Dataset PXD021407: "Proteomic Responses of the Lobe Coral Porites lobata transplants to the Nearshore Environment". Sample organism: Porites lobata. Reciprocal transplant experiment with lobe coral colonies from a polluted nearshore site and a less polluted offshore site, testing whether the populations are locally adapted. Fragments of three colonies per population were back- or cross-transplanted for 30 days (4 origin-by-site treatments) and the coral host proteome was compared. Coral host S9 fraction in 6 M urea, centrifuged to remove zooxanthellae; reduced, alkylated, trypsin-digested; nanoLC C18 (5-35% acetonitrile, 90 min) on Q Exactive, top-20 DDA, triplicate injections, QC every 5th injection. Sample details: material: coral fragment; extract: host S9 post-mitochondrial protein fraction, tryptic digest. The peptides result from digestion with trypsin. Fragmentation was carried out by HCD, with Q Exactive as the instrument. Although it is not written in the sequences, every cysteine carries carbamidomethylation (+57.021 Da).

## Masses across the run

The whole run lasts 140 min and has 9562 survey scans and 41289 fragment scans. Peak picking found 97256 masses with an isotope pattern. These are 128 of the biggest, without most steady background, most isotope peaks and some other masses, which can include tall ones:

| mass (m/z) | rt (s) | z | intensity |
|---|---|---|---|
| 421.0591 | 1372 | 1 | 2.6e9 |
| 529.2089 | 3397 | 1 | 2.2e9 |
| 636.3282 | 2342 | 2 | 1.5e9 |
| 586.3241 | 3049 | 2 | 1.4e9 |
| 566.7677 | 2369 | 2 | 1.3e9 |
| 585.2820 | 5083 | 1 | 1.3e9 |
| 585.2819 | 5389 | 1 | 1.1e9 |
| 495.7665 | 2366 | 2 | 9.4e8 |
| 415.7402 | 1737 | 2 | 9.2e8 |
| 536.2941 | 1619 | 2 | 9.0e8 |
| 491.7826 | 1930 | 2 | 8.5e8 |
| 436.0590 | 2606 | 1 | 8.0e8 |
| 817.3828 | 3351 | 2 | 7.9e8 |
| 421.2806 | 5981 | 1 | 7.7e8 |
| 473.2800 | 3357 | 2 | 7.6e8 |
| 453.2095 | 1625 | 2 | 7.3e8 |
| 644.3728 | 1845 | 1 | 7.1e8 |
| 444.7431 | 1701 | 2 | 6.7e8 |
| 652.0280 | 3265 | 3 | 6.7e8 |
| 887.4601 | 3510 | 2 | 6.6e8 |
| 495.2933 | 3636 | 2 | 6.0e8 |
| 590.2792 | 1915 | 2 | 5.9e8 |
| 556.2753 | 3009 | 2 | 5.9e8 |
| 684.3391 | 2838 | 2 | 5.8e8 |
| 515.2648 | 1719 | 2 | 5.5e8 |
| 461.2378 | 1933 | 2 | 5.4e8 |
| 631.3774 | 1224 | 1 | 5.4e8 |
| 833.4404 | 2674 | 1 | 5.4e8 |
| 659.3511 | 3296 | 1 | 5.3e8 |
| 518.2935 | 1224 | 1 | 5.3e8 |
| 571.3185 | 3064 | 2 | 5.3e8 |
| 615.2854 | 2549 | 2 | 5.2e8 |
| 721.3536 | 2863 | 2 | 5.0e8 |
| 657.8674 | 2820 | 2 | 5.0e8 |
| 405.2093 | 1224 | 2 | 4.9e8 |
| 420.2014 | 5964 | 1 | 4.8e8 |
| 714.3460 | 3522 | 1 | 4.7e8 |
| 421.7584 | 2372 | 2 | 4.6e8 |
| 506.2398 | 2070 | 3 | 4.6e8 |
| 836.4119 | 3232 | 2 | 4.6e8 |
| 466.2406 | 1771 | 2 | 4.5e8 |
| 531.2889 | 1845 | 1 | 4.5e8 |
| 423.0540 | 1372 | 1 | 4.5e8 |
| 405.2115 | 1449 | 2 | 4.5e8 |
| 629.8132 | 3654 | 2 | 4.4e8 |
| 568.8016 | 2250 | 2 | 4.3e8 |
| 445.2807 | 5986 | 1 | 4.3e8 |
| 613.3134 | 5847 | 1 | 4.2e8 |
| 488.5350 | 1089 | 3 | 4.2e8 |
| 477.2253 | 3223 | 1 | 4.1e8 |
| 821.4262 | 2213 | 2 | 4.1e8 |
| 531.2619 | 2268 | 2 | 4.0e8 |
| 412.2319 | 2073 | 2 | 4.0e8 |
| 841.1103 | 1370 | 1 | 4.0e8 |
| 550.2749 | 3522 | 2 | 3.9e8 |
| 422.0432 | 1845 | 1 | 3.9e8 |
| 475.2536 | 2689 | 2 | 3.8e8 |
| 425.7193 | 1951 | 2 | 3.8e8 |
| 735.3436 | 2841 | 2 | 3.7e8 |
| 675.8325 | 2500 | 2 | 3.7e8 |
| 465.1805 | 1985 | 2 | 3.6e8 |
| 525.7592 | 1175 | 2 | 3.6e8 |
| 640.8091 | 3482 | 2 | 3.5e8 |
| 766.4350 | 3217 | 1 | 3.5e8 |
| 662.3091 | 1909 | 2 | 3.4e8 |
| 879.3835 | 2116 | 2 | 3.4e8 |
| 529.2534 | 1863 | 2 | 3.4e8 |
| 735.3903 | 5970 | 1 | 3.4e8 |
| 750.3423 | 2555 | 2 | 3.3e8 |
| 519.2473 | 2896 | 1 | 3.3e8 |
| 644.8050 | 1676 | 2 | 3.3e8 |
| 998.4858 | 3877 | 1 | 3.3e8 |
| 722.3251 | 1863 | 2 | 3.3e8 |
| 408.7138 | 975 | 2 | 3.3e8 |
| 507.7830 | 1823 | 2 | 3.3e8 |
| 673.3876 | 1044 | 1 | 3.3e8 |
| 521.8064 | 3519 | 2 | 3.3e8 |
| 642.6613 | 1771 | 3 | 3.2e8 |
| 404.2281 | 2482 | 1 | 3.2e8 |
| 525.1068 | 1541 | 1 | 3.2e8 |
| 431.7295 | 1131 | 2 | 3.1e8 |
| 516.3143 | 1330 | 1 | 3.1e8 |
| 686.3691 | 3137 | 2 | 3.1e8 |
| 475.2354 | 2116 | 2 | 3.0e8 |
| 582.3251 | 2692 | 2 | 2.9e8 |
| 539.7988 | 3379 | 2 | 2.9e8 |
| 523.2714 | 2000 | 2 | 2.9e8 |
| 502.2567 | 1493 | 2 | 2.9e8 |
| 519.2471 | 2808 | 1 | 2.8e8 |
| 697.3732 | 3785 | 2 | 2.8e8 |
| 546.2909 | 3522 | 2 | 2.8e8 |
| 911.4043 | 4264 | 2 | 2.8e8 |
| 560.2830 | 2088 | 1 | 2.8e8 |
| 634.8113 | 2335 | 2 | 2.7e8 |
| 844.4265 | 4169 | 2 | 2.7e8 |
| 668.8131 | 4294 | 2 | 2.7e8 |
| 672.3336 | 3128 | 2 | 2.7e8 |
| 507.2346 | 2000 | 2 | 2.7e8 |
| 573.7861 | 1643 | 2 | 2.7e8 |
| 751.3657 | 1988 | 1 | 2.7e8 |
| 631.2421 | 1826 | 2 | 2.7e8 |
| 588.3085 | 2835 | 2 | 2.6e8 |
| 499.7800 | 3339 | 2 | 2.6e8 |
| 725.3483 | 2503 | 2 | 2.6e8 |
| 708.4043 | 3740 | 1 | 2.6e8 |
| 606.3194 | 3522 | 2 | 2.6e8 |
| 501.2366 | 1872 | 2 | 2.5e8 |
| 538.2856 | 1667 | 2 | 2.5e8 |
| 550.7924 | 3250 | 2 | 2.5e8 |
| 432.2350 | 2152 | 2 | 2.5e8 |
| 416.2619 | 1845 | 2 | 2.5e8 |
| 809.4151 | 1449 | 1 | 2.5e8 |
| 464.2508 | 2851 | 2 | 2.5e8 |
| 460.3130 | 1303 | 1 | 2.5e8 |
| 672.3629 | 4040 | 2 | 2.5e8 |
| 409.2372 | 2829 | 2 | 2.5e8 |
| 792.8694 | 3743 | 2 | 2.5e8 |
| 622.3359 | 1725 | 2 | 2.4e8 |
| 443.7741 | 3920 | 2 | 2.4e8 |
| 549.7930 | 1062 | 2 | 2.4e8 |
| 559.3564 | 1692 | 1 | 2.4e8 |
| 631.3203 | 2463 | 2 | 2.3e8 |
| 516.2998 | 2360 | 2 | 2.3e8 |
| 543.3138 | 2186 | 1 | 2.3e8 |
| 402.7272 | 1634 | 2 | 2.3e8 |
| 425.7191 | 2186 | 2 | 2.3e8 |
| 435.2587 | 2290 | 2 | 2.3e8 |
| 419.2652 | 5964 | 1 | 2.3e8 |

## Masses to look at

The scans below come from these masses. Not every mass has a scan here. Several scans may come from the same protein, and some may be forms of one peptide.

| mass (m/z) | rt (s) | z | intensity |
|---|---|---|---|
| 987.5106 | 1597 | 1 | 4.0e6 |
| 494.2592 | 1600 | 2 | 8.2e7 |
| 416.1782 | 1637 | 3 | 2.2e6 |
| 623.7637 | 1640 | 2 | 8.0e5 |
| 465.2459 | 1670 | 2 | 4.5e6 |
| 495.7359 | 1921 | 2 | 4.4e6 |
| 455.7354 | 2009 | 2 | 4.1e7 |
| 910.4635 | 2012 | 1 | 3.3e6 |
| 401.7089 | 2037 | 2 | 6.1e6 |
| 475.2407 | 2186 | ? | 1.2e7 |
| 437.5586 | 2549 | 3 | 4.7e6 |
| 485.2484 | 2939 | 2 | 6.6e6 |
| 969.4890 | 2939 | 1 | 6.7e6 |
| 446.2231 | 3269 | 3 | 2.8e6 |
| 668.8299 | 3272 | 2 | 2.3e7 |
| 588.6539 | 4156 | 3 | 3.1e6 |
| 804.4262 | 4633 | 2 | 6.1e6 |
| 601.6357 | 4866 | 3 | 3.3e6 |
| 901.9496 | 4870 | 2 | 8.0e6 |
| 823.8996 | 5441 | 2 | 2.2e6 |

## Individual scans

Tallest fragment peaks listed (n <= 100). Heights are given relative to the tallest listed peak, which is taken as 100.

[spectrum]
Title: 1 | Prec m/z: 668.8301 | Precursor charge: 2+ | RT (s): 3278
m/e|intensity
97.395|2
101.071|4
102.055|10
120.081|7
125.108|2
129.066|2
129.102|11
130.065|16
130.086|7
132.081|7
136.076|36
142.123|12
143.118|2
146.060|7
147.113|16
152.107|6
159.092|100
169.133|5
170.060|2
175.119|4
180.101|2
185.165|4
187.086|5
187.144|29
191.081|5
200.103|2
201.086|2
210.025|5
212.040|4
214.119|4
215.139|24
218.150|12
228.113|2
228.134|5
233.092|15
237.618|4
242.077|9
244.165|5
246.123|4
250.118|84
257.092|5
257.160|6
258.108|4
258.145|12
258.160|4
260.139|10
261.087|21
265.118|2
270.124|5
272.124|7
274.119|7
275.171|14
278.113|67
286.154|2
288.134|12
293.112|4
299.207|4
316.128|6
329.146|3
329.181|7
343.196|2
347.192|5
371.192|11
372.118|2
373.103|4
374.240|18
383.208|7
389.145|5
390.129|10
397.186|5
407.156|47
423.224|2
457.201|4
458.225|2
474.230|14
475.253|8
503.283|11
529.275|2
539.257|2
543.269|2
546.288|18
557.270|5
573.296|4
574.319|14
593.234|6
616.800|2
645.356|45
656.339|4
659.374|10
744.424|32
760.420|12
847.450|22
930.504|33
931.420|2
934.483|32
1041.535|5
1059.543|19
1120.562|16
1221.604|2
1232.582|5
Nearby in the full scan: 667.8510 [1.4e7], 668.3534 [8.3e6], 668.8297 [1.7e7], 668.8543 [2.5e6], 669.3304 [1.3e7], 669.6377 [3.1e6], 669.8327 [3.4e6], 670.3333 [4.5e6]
Candidate peptides:
- NYEWVAAEVQK [99%]
From: PurE domain-containing protein (PLOB_00032840, A0ABN8P379)
Annotated peaks:
y1 +K	147.113
y2 +Q	275.171
y3 +V	374.240
y4 +E	503.283
y5 +A	574.319
y6 +A	645.356
y7 +V	744.424
y8 +W	930.504
y9 +E	1059.543
b2 +NY	278.113
b3 +E	407.156
b4 +W	593.234
y1-18	129.102
y1-17	130.086
y2-18	257.160
y2-17	258.145
y9-18	1041.535
b2-17	261.087
b3-18	389.145
b3-17	390.129
a2	250.118
internal AE	201.086
internal VQ	228.134
internal WV-28	258.160
internal YE-28	265.118
internal AAE	272.124
internal WV	286.154
internal EW-28	288.134
internal YE	293.112
internal EW	316.128
internal VAAE	371.192
Q immonium	101.071
E immonium	102.055
Y immonium	136.076
W immonium	159.092

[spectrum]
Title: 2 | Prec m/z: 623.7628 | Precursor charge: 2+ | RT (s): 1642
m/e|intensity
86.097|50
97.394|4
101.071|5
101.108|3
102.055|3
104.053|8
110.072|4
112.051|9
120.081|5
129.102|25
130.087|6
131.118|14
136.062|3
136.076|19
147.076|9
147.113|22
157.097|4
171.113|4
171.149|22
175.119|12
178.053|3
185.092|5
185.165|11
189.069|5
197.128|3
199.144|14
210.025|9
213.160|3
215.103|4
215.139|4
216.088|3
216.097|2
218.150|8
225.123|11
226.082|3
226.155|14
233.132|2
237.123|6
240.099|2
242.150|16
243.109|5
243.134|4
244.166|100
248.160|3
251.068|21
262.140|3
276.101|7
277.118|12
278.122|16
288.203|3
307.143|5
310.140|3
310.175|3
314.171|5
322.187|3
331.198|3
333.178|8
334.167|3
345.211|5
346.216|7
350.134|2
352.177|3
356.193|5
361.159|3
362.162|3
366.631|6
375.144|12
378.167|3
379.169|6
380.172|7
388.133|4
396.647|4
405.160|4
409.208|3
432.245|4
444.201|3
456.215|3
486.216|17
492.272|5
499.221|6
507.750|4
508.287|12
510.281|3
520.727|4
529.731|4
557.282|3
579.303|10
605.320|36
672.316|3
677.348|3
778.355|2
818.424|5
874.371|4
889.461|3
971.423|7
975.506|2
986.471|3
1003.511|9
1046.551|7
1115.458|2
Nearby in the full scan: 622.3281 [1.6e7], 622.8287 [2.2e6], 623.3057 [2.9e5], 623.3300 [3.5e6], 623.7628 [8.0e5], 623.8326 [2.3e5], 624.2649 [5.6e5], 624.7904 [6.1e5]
Candidate peptides:
- MGSPSDLDHCK [95%]
From: PurE domain-containing protein (PLOB_00032840, A0ABN8P379)
Annotated peaks:
y1 +K	147.113
y2 +C	307.143
y3 +H	444.201
y5 +LD	672.316
y7 +SD	874.371
y8 +P	971.423
y8^2	486.216
y9^2 +S	529.731
b2 +MG	189.069
b3 +S	276.101
y1-18	129.102
y1-17	130.087
y9-18^2	520.727
L/I immonium	86.097
K immonium	101.108
M immonium	104.053
H immonium	110.072

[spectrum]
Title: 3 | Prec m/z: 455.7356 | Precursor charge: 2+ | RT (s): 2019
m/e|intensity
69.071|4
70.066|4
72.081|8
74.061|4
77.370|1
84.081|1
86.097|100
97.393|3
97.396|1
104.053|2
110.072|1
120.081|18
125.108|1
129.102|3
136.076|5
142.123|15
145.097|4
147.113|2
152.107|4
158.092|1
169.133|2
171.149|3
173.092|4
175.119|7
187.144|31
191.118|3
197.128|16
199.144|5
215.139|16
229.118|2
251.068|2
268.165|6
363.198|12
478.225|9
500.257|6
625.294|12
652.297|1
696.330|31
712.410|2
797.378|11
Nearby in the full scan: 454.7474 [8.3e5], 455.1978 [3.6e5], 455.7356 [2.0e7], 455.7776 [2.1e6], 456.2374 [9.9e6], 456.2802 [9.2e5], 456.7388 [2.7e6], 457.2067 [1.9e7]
Candidate peptides:
- ITAFDSTR [99%]
From: PurE domain-containing protein (PLOB_00032840, A0ABN8P379)
Annotated peaks:
y1 +R	175.119
y3 +ST	363.198
y4 +D	478.225
y5 +F	625.294
y6 +A	696.330
y7 +T	797.378
b2 +IT	215.139
y1-17	158.092
b2-18	197.128
b3-18	268.165
a2	187.144
internal TA-28	145.097
internal TA	173.092
T immonium	74.061
L/I immonium	86.097
F immonium	120.081

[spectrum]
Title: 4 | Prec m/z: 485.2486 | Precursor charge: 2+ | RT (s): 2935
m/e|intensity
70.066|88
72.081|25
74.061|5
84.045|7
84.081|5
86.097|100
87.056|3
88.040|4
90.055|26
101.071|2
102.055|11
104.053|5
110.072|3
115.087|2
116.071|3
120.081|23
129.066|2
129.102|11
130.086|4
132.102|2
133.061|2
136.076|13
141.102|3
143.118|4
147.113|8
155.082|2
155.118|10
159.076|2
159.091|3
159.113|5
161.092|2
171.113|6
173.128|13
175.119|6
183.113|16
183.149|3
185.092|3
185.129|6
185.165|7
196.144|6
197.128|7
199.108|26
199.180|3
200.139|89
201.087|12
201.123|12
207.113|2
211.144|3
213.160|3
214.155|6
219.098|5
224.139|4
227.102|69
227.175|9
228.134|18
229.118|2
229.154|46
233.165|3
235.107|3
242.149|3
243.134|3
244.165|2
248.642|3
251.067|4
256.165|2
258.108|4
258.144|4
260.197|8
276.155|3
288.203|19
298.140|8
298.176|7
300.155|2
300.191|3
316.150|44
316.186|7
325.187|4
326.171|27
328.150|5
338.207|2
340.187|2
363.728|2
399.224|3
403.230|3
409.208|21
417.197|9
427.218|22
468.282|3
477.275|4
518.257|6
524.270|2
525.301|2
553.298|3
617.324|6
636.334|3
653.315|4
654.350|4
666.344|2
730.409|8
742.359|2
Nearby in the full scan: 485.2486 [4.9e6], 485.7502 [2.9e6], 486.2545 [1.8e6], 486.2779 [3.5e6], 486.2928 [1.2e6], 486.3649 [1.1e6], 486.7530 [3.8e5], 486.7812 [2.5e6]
Candidate peptides:
- NLPEVTPEA [98%]
From: PurE domain-containing protein (PLOB_00032840, A0ABN8P379)
Annotated peaks:
y1 +A	90.055
y2 +E	219.098
y3 +P	316.150
y4 +T	417.197
y7 +PEV	742.359
b2 +NL	228.134
b3 +P	325.187
b5 +EV	553.298
b6 +T	654.350
y2-18	201.087
y3-18	298.140
b6-18	636.334
a1	87.056
a2	200.139
a5	525.301
internal TP-28	171.113
internal VT-28	173.128
internal VT-18	183.113
internal LP-28	183.149
internal TP	199.108
internal VT	201.123
internal LP	211.144
internal PE	227.102
internal EV	229.118
internal VTP	298.176
internal PEV	326.171
internal TPE	328.150
internal LPE	340.187
internal PEVT	427.218
internal PEVTP	524.270
internal PEVTPE	653.315
P immonium	70.066
V immonium	72.081
T immonium	74.061
E-18 immonium	84.045
L/I immonium	86.097
E immonium	102.055

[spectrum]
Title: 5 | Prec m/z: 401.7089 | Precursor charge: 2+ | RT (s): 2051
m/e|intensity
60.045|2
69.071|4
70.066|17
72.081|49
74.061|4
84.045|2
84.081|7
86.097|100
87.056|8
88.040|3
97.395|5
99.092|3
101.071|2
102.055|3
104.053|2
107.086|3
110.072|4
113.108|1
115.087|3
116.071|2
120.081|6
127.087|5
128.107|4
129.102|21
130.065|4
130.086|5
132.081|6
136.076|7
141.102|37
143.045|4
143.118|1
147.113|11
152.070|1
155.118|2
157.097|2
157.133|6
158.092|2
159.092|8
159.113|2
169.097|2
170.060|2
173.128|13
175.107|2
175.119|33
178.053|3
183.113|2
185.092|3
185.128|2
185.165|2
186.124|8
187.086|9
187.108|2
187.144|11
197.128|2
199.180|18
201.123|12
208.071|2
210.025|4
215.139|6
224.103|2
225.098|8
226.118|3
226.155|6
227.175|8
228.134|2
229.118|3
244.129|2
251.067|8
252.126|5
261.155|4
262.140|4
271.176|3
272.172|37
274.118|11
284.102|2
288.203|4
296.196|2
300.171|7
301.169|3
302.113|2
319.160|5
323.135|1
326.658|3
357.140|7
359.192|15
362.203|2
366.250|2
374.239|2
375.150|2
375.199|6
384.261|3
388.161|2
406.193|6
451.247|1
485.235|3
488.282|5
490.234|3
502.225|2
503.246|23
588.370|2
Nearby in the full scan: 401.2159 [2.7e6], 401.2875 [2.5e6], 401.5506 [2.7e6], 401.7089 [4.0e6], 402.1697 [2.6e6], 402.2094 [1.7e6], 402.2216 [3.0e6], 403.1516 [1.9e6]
Candidate peptides:
- IWPSGDK [90%]
From: PurE domain-containing protein (PLOB_00032840, A0ABN8P379)
Annotated peaks:
y1 +K	147.113
y2 +D	262.140
y3 +G	319.160
y4 +S	406.193
y5 +P	503.246
y5^2	252.126
b2 +IW	300.171
y1-18	129.102
y1-17	130.086
y2-18	244.129
y5-18	485.235
a2	272.172
internal PSGD	357.140
S immonium	60.045
P immonium	70.066
K-17 immonium	84.081
L/I immonium	86.097
D immonium	88.040
W immonium	159.092

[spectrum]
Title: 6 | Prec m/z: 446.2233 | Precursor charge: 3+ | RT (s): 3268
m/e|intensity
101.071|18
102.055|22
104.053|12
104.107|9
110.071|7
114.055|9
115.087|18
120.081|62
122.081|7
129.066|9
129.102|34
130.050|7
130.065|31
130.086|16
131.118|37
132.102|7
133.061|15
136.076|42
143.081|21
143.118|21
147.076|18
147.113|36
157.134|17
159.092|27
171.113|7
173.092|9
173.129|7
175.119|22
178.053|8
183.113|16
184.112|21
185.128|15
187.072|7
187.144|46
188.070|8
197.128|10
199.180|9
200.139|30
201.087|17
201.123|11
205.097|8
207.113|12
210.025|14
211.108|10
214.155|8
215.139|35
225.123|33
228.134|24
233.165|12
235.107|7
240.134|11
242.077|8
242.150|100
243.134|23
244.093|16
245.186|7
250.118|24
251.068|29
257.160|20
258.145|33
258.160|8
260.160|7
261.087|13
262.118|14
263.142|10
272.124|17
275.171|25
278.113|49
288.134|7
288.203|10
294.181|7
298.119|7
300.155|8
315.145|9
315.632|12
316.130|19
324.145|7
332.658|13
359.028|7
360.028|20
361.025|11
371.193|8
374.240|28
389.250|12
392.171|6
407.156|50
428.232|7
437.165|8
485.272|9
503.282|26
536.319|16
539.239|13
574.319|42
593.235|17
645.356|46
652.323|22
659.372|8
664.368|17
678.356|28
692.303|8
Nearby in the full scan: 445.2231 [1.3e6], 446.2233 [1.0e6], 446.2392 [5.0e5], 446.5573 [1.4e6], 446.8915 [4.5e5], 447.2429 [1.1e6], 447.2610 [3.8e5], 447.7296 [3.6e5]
The same neutral mass as scan 1, at another charge and at about the same time. Recurring here: scan 1's b3, b4, y1, y2, y3, y4, y5 and y6.
Candidate peptides:
- NYEWVAAEVQK [99%]
From: PurE domain-containing protein (PLOB_00032840, A0ABN8P379)
Annotated peaks:
y1 +K	147.113
y2 +Q	275.171
y3 +V	374.240
y4 +E	503.282
y5 +A	574.319
y6 +A	645.356
b2 +NY	278.113
b3 +E	407.156
b4 +W	593.235
b5 +V	692.303
y1-18	129.102
y1-17	130.086
y2-18	257.160
y2-17	258.145
y4-18	485.272
b2-17	261.087
a2	250.118
internal VAA	242.150
internal AAE	272.124
internal AEV	300.155
internal VAAE	371.193
internal WVAA	428.232
Q immonium	101.071
E immonium	102.055
Y immonium	136.076
W immonium	159.092

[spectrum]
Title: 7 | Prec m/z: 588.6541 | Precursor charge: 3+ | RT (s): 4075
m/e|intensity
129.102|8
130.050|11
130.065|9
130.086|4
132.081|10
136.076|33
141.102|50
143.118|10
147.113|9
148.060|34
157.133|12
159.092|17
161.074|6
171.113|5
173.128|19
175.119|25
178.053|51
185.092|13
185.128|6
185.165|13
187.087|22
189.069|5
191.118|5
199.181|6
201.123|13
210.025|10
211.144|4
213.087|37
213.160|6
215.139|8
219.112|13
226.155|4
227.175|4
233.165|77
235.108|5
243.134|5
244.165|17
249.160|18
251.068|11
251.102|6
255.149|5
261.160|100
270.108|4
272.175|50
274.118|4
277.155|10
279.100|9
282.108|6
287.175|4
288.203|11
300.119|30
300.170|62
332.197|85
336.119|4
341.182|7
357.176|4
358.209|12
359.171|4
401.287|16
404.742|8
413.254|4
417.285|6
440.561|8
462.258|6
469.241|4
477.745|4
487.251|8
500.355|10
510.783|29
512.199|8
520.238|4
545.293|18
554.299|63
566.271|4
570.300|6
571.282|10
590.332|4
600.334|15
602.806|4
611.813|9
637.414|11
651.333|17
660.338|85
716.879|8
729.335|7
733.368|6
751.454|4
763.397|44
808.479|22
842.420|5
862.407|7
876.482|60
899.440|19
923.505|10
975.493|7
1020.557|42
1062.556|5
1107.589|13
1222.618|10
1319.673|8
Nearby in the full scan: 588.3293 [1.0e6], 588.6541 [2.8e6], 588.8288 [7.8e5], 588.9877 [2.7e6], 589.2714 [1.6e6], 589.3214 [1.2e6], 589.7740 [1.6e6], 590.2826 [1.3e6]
Candidate peptides:
- IFALPDSPDGNHVLLR [99%]
From: PurE domain-containing protein (PLOB_00032840, A0ABN8P379)
Annotated peaks:
y1 +R	175.119
y2 +L	288.203
y3 +L	401.287
y4 +V	500.355
y5 +H	637.414
y6 +N	751.454
y7 +G	808.479
y7^2	404.742
y8 +D	923.505
y8^2	462.258
y9 +P	1020.557
y9^2	510.783
y10 +S	1107.589
y10^2	554.299
y11 +D	1222.618
y11^2	611.813
y12 +P	1319.673
y12^2	660.338
y13^2 +L	716.879
b2 +IF	261.160
b3 +A	332.197
y10-18^2	545.293
y11-18^2	602.806
y12-18^2	651.333
a2	233.165
internal AL-28	157.133
internal SP	185.092
internal AL	185.128
internal VL-28	185.165
internal FA-28	191.118
internal LL-28	199.181
internal LP	211.144
internal PD	213.087
internal VL	213.160
internal FA	219.112
internal LL	227.175
internal PDG	270.108
internal PDS-18	282.108
internal PDS	300.119
internal PDSPD	512.199

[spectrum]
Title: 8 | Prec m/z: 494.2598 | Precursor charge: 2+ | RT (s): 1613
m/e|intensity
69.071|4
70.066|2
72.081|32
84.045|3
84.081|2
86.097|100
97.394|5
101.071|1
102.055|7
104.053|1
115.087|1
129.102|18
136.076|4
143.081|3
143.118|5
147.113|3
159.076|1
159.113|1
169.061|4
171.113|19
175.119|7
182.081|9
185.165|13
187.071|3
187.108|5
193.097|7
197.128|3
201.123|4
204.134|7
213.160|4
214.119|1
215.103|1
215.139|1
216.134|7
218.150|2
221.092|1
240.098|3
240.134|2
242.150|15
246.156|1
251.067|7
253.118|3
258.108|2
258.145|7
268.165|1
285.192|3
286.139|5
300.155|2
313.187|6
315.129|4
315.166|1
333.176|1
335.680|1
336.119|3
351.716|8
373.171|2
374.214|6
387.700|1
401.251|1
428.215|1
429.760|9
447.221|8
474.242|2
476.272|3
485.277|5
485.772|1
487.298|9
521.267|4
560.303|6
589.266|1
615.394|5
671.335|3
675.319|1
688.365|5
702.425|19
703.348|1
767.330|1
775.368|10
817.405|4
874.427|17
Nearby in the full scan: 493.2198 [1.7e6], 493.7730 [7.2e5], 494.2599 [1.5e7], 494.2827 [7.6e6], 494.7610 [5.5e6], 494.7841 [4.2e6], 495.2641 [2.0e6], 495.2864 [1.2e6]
Candidate peptides:
- IGEQLNEGK [99%]
From: PurE domain-containing protein (PLOB_00032840, A0ABN8P379)
Annotated peaks:
y1 +K	147.113
y2 +G	204.134
y3 +E	333.176
y4 +N	447.221
y5 +L	560.303
y6 +Q	688.365
y7 +E	817.405
y8 +G	874.427
b2 +IG	171.113
b3 +E	300.155
b4 +Q	428.215
y1-18	129.102
y2-17	187.108
y3-18	315.166
y6-17	671.335
y6-18^2	335.680
a2	143.118
internal GEQ	315.129
E-18 immonium	84.045
K-17 immonium	84.081
L/I immonium	86.097
Q immonium	101.071
E immonium	102.055

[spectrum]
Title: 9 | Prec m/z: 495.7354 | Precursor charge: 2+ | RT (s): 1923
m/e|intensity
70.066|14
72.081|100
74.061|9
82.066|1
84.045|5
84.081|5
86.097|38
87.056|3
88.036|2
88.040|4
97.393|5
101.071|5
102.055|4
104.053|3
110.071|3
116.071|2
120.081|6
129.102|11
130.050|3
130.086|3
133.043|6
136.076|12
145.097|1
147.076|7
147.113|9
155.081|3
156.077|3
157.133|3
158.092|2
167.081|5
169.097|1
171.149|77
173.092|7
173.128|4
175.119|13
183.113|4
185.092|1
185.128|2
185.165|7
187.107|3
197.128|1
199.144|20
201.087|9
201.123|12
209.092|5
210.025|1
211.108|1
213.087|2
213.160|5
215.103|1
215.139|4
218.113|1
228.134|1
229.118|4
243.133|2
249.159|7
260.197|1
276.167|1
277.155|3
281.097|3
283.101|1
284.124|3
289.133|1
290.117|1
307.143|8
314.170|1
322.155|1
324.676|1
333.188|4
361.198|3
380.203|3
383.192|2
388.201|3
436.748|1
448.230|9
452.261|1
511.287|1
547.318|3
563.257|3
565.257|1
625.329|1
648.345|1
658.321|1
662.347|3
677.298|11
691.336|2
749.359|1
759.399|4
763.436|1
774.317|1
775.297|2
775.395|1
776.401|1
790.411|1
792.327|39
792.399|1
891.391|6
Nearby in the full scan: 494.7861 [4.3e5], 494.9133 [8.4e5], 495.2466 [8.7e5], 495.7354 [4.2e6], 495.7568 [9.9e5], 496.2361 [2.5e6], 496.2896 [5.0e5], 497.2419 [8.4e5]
Candidate peptides:
- VVDNDSWR [99%]
From: PurE domain-containing protein (PLOB_00032840, A0ABN8P379)
Annotated peaks:
y1 +R	175.119
y2 +W	361.198
y3 +S	448.230
y4 +D	563.257
y5 +N	677.298
y6 +D	792.327
y7 +V	891.391
b2 +VV	199.144
b3 +D	314.170
y1-17	158.092
y6-18	774.317
y6-17	775.297
a2	171.149
internal VD-28	187.107
internal VD	215.103
V immonium	72.081
N immonium	87.056
D immonium	88.040

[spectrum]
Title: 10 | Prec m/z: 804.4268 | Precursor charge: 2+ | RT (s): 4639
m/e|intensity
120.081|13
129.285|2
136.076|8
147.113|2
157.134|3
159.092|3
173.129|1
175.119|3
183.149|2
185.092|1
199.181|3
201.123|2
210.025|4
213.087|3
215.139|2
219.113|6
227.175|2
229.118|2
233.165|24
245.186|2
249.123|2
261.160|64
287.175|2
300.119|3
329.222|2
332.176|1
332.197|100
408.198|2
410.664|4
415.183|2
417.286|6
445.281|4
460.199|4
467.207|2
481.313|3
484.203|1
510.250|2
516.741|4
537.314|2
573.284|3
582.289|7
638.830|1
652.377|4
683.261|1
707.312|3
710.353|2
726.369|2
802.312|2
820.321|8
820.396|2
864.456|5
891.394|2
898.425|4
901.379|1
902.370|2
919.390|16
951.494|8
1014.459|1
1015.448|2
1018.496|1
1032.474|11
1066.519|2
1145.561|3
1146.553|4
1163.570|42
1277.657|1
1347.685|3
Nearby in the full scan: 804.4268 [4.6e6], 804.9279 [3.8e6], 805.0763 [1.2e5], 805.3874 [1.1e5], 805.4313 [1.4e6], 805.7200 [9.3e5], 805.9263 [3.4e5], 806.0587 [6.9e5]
Relative to scan 7, the neutral mass is about 156.10 Da lighter. The peaks in common include scan 7's b2 and b3. Moved by the same mass: that scan's y3 to 245.186 (y2 here), y5 to 481.313 (y4 here), y7 to 652.377 (y6 here), y9 to 864.456 (y8 here), y10 to 951.494 (y9 here).
Candidate peptides:
- IFALPDSPDGNHVLL [99%]
From: PurE domain-containing protein (PLOB_00032840, A0ABN8P379)
Annotated peaks:
y2 +LL	245.186
y4 +HV	481.313
y6 +GN	652.377
y8 +PD	864.456
y9 +S	951.494
y10 +D	1066.519
y11 +P	1163.570
y11^2	582.289
y12^2 +L	638.830
y13 +A	1347.685
b2 +IF	261.160
b3 +A	332.197
b4 +L	445.281
y2-18	227.175
y11-18	1145.561
y11-18^2	573.284
a2	233.165
a4	417.286
internal SP	185.092
internal PD	213.087
internal FA	219.113
internal PDS	300.119
internal GNHV	408.198
F immonium	120.081

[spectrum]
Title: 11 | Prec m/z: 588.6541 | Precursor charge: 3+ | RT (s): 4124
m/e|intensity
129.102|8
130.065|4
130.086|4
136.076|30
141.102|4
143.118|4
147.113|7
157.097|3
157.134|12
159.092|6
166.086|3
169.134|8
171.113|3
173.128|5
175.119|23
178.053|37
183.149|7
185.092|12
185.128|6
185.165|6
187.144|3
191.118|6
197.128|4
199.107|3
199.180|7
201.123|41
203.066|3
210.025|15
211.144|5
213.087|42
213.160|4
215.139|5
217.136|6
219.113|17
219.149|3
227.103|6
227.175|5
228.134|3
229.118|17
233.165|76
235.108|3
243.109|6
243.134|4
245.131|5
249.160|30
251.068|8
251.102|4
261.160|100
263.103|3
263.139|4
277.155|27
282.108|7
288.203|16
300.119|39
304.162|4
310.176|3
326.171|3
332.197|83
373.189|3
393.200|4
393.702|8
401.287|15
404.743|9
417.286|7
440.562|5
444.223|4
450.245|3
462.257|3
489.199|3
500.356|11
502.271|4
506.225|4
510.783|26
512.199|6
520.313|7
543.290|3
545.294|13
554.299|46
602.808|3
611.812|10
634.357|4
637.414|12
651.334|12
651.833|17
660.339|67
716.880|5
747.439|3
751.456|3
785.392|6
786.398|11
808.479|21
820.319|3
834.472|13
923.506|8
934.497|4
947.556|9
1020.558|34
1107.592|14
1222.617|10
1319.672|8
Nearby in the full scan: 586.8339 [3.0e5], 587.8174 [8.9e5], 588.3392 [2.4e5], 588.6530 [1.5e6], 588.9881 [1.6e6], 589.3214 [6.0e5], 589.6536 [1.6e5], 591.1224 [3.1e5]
The same precursor as scan 7. The peaks in common include that scan's y9^2, y10, y10^2, y11, y11^2, y12, y12^2 and y13^2.
Candidate peptides:
- IFALPDSPDGNHVLLR [99%]
From: PurE domain-containing protein (PLOB_00032840, A0ABN8P379)
Annotated peaks:
y1 +R	175.119
y2 +L	288.203
y3 +L	401.287
y4 +V	500.356
y5 +H	637.414
y6 +N	751.456
y7 +G	808.479
y7^2	404.743
y8 +D	923.506
y8^2	462.257
y9 +P	1020.558
y9^2	510.783
y10 +S	1107.592
y10^2	554.299
y11 +D	1222.617
y11^2	611.812
y12 +P	1319.672
y12^2	660.339
y13^2 +L	716.880
b2 +IF	261.160
b3 +A	332.197
y9-17^2	502.271
y10-18^2	545.294
y11-18^2	602.808
y12-18^2	651.334
a2	233.165
internal SP-28	157.097
internal AL-28	157.134
internal LP-28	183.149
internal SP	185.092
internal AL	185.128
internal VL-28	185.165
internal FA-28	191.118
internal LL-28	199.180
internal DS	203.066
internal LP	211.144
internal PD	213.087
internal VL	213.160
internal FA	219.113
internal LL	227.175
internal PDS-18	282.108
internal PDS	300.119
internal LPD	326.171
internal PDSPD	512.199
y12-18^2 M+1	651.833

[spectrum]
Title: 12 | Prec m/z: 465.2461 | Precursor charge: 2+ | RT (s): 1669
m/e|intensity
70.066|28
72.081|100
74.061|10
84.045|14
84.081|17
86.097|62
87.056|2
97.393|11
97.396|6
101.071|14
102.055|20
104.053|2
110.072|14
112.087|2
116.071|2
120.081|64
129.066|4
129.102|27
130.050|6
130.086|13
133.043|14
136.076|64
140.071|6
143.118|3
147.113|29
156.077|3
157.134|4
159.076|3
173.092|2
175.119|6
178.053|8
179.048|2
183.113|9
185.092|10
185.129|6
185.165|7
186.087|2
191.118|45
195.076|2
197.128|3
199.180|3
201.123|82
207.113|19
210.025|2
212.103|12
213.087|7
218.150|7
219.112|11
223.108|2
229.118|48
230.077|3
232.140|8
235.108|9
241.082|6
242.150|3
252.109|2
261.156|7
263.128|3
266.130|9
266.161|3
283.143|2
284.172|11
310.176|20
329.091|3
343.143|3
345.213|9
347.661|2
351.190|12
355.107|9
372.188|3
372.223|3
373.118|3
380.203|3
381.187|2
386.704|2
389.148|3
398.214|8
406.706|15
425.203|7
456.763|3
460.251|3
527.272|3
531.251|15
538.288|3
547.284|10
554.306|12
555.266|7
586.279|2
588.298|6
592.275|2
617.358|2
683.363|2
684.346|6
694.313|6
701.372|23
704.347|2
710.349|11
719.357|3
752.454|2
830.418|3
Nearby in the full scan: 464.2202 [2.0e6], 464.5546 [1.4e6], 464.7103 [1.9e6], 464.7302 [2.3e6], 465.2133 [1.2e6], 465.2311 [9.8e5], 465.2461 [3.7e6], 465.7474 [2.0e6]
Candidate peptides:
- VEFGVNHK [99%]
From: PurE domain-containing protein (PLOB_00032840, A0ABN8P379)
Annotated peaks:
y1 +K	147.113
y2 +H	284.172
y3 +N	398.214
y5 +GV	554.306
y6 +F	701.372
y6^2	351.190
y7 +E	830.418
b2 +VE	229.118
y1-18	129.102
y1-17	130.086
y2-18	266.161
y3-18	380.203
y3-17	381.187
y6-17	684.346
y7-18^2	406.706
a2	201.123
V immonium	72.081
E-18 immonium	84.045
K-17 immonium	84.081
N immonium	87.056
E immonium	102.055
H immonium	110.072
F immonium	120.081

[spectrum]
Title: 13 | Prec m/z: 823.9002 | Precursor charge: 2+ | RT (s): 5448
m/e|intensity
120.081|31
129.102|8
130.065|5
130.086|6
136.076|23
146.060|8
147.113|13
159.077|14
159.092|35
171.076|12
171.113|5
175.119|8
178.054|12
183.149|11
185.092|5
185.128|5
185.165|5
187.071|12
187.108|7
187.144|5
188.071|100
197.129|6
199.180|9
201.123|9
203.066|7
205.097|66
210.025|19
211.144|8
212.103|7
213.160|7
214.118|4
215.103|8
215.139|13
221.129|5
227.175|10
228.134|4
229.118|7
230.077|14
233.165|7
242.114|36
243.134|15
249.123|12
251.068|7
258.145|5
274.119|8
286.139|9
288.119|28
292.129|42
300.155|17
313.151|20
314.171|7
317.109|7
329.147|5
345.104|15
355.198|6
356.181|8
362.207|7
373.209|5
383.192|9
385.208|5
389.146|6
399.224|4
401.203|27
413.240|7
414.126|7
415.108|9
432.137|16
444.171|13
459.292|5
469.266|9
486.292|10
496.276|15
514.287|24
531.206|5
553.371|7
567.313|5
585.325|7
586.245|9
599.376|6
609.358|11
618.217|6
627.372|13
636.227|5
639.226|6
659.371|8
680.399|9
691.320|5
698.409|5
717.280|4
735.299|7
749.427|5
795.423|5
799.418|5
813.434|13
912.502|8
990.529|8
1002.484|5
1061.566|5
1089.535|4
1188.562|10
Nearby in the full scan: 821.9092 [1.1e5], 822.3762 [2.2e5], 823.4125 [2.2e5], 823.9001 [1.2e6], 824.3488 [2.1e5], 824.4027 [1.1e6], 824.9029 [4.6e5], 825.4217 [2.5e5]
Candidate peptides:
- TGELLLADVVDNDSW [99%]
From: PurE domain-containing protein (PLOB_00032840, A0ABN8P379)
Annotated peaks:
y1 +W	205.097
y2 +S	292.129
y5 +DND	636.227
y6 +V	735.299
b2 +TG	159.077
b3 +E	288.119
b4 +L	401.203
b5 +L	514.287
b6 +L	627.372
b7 +A	698.409
b8 +D	813.434
b9 +V	912.502
y2-18	274.119
y3-18	389.146
y5-18	618.217
y6-18	717.280
b4-18	383.192
b5-18	496.276
b6-18	609.358
b7-18	680.399
b8-18	795.423
a4	373.209
a5	486.292
a6	599.376
internal ADV	286.139
internal GEL	300.155
internal DVV	314.171
internal NDS	317.109
internal VDN	329.147
internal DND	345.104
internal ADVV	385.208
internal LADV	399.224
internal GELL	413.240
internal DNDS	432.137
internal VDND	444.171
W immonium	159.092

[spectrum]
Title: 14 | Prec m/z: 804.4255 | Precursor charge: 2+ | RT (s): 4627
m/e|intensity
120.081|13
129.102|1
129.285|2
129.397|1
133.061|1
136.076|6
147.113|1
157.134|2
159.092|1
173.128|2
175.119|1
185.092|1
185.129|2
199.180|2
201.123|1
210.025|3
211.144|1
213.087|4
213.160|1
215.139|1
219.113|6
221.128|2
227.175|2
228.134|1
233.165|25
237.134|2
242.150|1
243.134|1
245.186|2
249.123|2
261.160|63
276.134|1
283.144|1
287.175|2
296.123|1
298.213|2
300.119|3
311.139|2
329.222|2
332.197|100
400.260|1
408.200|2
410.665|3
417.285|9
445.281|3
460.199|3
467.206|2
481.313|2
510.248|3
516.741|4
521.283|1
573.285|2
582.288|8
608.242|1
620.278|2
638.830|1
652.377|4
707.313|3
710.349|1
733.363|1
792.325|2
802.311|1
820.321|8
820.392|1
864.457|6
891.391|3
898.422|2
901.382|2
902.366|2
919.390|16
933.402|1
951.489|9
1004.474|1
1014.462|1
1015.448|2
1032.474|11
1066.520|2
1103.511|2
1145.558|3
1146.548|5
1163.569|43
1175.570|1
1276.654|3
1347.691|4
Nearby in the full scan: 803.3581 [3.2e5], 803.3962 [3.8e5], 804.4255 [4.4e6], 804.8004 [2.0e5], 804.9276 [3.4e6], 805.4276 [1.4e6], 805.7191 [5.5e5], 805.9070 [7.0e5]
The same precursor as scan 10 and at about the same time. The peaks in common include that scan's y6, y8, y9, y10, y11, y11^2, y12^2 and y13.
Candidate peptides:
- IFALPDSPDGNHVLL [99%]
From: PurE domain-containing protein (PLOB_00032840, A0ABN8P379)
Annotated peaks:
y2 +LL	245.186
y4 +HV	481.313
y6 +GN	652.377
y8 +PD	864.457
y9 +S	951.489
y10 +D	1066.520
y11 +P	1163.569
y11^2	582.288
y12 +L	1276.654
y12^2	638.830
y13 +A	1347.691
b2 +IF	261.160
b3 +A	332.197
b4 +L	445.281
y2-18	227.175
y11-18	1145.558
y11-17	1146.548
y11-18^2	573.285
a2	233.165
a4	417.285
internal AL-28	157.134
internal SP	185.092
internal AL	185.129
internal LP	211.144
internal PD	213.087
internal VL	213.160
internal FA	219.113
internal HV	237.134
internal PDS	300.119
internal GNHV	408.200
internal PDGNHV	620.278
F immonium	120.081

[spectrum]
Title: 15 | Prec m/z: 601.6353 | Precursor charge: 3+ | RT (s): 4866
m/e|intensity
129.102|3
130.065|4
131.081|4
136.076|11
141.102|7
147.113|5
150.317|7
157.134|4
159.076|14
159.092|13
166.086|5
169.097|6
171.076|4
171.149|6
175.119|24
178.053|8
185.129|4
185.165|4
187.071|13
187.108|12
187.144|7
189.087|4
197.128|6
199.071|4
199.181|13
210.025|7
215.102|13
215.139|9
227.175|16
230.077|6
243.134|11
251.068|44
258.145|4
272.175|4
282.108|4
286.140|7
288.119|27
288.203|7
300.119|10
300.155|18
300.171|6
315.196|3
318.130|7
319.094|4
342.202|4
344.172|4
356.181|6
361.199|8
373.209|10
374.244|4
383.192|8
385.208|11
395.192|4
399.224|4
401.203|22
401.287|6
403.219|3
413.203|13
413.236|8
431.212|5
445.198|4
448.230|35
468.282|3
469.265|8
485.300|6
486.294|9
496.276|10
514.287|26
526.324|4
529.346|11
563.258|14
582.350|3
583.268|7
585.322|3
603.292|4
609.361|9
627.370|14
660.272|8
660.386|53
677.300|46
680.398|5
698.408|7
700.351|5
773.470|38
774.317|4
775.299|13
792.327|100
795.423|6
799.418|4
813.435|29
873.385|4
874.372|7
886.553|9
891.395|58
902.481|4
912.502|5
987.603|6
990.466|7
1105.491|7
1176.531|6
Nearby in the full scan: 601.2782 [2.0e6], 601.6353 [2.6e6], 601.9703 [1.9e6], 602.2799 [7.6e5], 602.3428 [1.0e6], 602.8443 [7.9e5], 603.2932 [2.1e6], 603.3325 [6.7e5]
Compared with scan 13, this peptide measures about 156.10 Da heavier. Shared peaks include scan 13's b2, b3, b4, b5, b6, b7, b8 and b9. Moved by the same mass: scan 13's y1 to 361.199 (y2 here), y2 to 448.230 (y3 here), y5 to 792.327 (y6 here), y6 to 891.395 (y7 here).
Candidate peptides:
- TGELLLADVVDNDSWR [99%]
From: PurE domain-containing protein (PLOB_00032840, A0ABN8P379)
Annotated peaks:
y1 +R	175.119
y2 +W	361.199
y3 +S	448.230
y4 +D	563.258
y5 +N	677.300
y6 +D	792.327
y7 +V	891.395
y8 +V	990.466
y9 +D	1105.491
y10 +A	1176.531
b2 +TG	159.076
b3 +E	288.119
b4 +L	401.203
b5 +L	514.287
b6 +L	627.370
b7 +A	698.408
b8 +D	813.435
b9 +V	912.502
y2-17	344.172
y5-17	660.272
y6-18	774.317
y6-17	775.299
y7-18	873.385
y7-17	874.372
b4-18	383.192
b5-18	496.276
b6-18	609.361
b7-18	680.398
b8-18	795.423
a2	131.081
a4	373.209
a5	486.294
internal LA-28	157.134
internal LA	185.129
internal GE	187.071
internal DV-28	187.108
internal LL-28	199.181
internal DV	215.102
internal EL-28	215.139
internal LL	227.175
internal DN	230.077
internal EL	243.134
internal ADV	286.140
internal GEL	300.155
internal ADVV	385.208
internal LADV	399.224
internal GELL	413.236
W immonium	159.092
Likely interfering peptide: ESTLIMQLLR (2+), giving y2 288.203, b3 318.130, y3 401.287, b4 431.212, y4 529.346, y5 660.386, y6 773.470, y7 886.553, y8 987.603

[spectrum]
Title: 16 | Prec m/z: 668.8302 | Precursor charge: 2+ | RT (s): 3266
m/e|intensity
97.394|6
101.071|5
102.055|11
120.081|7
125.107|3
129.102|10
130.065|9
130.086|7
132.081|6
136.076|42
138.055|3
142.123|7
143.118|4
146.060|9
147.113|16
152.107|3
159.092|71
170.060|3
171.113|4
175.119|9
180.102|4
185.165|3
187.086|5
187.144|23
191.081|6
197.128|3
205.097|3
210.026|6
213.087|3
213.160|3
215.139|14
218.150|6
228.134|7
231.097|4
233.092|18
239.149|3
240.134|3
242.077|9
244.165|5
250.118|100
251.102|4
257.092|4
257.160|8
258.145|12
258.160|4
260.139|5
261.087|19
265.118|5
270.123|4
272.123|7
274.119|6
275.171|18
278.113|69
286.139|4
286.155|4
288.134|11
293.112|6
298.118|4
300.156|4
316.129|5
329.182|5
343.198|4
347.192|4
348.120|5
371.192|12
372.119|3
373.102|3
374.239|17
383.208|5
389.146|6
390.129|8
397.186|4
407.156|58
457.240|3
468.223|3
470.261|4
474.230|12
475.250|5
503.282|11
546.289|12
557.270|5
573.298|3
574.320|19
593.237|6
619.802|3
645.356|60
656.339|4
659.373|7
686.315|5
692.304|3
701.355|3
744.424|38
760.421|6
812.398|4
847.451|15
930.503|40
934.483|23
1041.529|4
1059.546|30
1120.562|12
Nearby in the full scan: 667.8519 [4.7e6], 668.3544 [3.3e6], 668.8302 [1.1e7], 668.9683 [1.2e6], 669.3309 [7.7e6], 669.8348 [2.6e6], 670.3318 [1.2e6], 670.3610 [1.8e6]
The same precursor as scan 1 and at about the same time. The peaks in common include that scan's y2, y3, y4, y5, y6, y7, y8 and y9.
Candidate peptides:
- NYEWVAAEVQK [99%]
From: PurE domain-containing protein (PLOB_00032840, A0ABN8P379)
Annotated peaks:
y1 +K	147.113
y2 +Q	275.171
y3 +V	374.239
y4 +E	503.282
y5 +A	574.320
y6 +A	645.356
y7 +V	744.424
y8 +W	930.503
y9 +E	1059.546
b2 +NY	278.113
b3 +E	407.156
b4 +W	593.237
b5 +V	692.304
y1-18	129.102
y1-17	130.086
y2-18	257.160
y2-17	258.145
y8-17^2	457.240
y9-18	1041.529
b2-17	261.087
b3-18	389.146
b3-17	390.129
a2	250.118
internal VA-28	143.118
internal VA	171.113
internal VQ	228.134
internal WV-28	258.160
internal YE-28	265.118
internal AAE	272.123
internal WV	286.155
internal EW-28	288.134
internal YE	293.112
internal EW-18	298.118
internal AEV	300.156
internal EW	316.129
internal VAAE	371.192
Q immonium	101.071
E immonium	102.055
Y immonium	136.076
W immonium	159.092

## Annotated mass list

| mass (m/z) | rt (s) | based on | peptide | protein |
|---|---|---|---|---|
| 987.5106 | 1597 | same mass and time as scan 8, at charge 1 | IGEQLNEGK | PurE domain-containing protein (A0ABN8P379) |
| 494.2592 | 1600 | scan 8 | IGEQLNEGK | PurE domain-containing protein (A0ABN8P379) |
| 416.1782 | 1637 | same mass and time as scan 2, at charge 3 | MGSPSDLDHCK | PurE domain-containing protein (A0ABN8P379) |
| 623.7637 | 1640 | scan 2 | MGSPSDLDHCK | PurE domain-containing protein (A0ABN8P379) |
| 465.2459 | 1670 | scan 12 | VEFGVNHK | PurE domain-containing protein (A0ABN8P379) |
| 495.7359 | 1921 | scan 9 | VVDNDSWR | PurE domain-containing protein (A0ABN8P379) |
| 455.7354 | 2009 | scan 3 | ITAFDSTR | PurE domain-containing protein (A0ABN8P379) |
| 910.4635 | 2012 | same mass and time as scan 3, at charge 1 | ITAFDSTR | PurE domain-containing protein (A0ABN8P379) |
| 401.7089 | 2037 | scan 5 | IWPSGDK | PurE domain-containing protein (A0ABN8P379) |
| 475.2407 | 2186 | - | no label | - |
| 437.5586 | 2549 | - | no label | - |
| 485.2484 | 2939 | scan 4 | NLPEVTPEA | PurE domain-containing protein (A0ABN8P379) |
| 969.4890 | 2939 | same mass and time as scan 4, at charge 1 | NLPEVTPEA | PurE domain-containing protein (A0ABN8P379) |
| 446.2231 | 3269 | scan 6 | NYEWVAAEVQK | PurE domain-containing protein (A0ABN8P379) |
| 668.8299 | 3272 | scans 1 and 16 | NYEWVAAEVQK | PurE domain-containing protein (A0ABN8P379) |
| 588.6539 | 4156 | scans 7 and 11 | IFALPDSPDGNHVLLR | PurE domain-containing protein (A0ABN8P379) |
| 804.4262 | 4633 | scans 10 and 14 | IFALPDSPDGNHVLL | PurE domain-containing protein (A0ABN8P379) |
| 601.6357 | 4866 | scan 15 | TGELLLADVVDNDSWR | PurE domain-containing protein (A0ABN8P379) |
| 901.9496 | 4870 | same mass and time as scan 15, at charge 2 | TGELLLADVVDNDSWR | PurE domain-containing protein (A0ABN8P379) |
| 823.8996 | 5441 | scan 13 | TGELLLADVVDNDSW | PurE domain-containing protein (A0ABN8P379) |

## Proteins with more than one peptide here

- Scans 1, 2, 3, 4, 5, 6, 7, 8, 9, 10, 11, 12, 13, 14, 15 and 16: 12 peptides of PurE domain-containing protein (PLOB_00032840, A0ABN8P379). These scans cover residues 5-13, 17-32, 37-44, 190-220, 231-239, 246-256 and 269-279 of its 420 residues.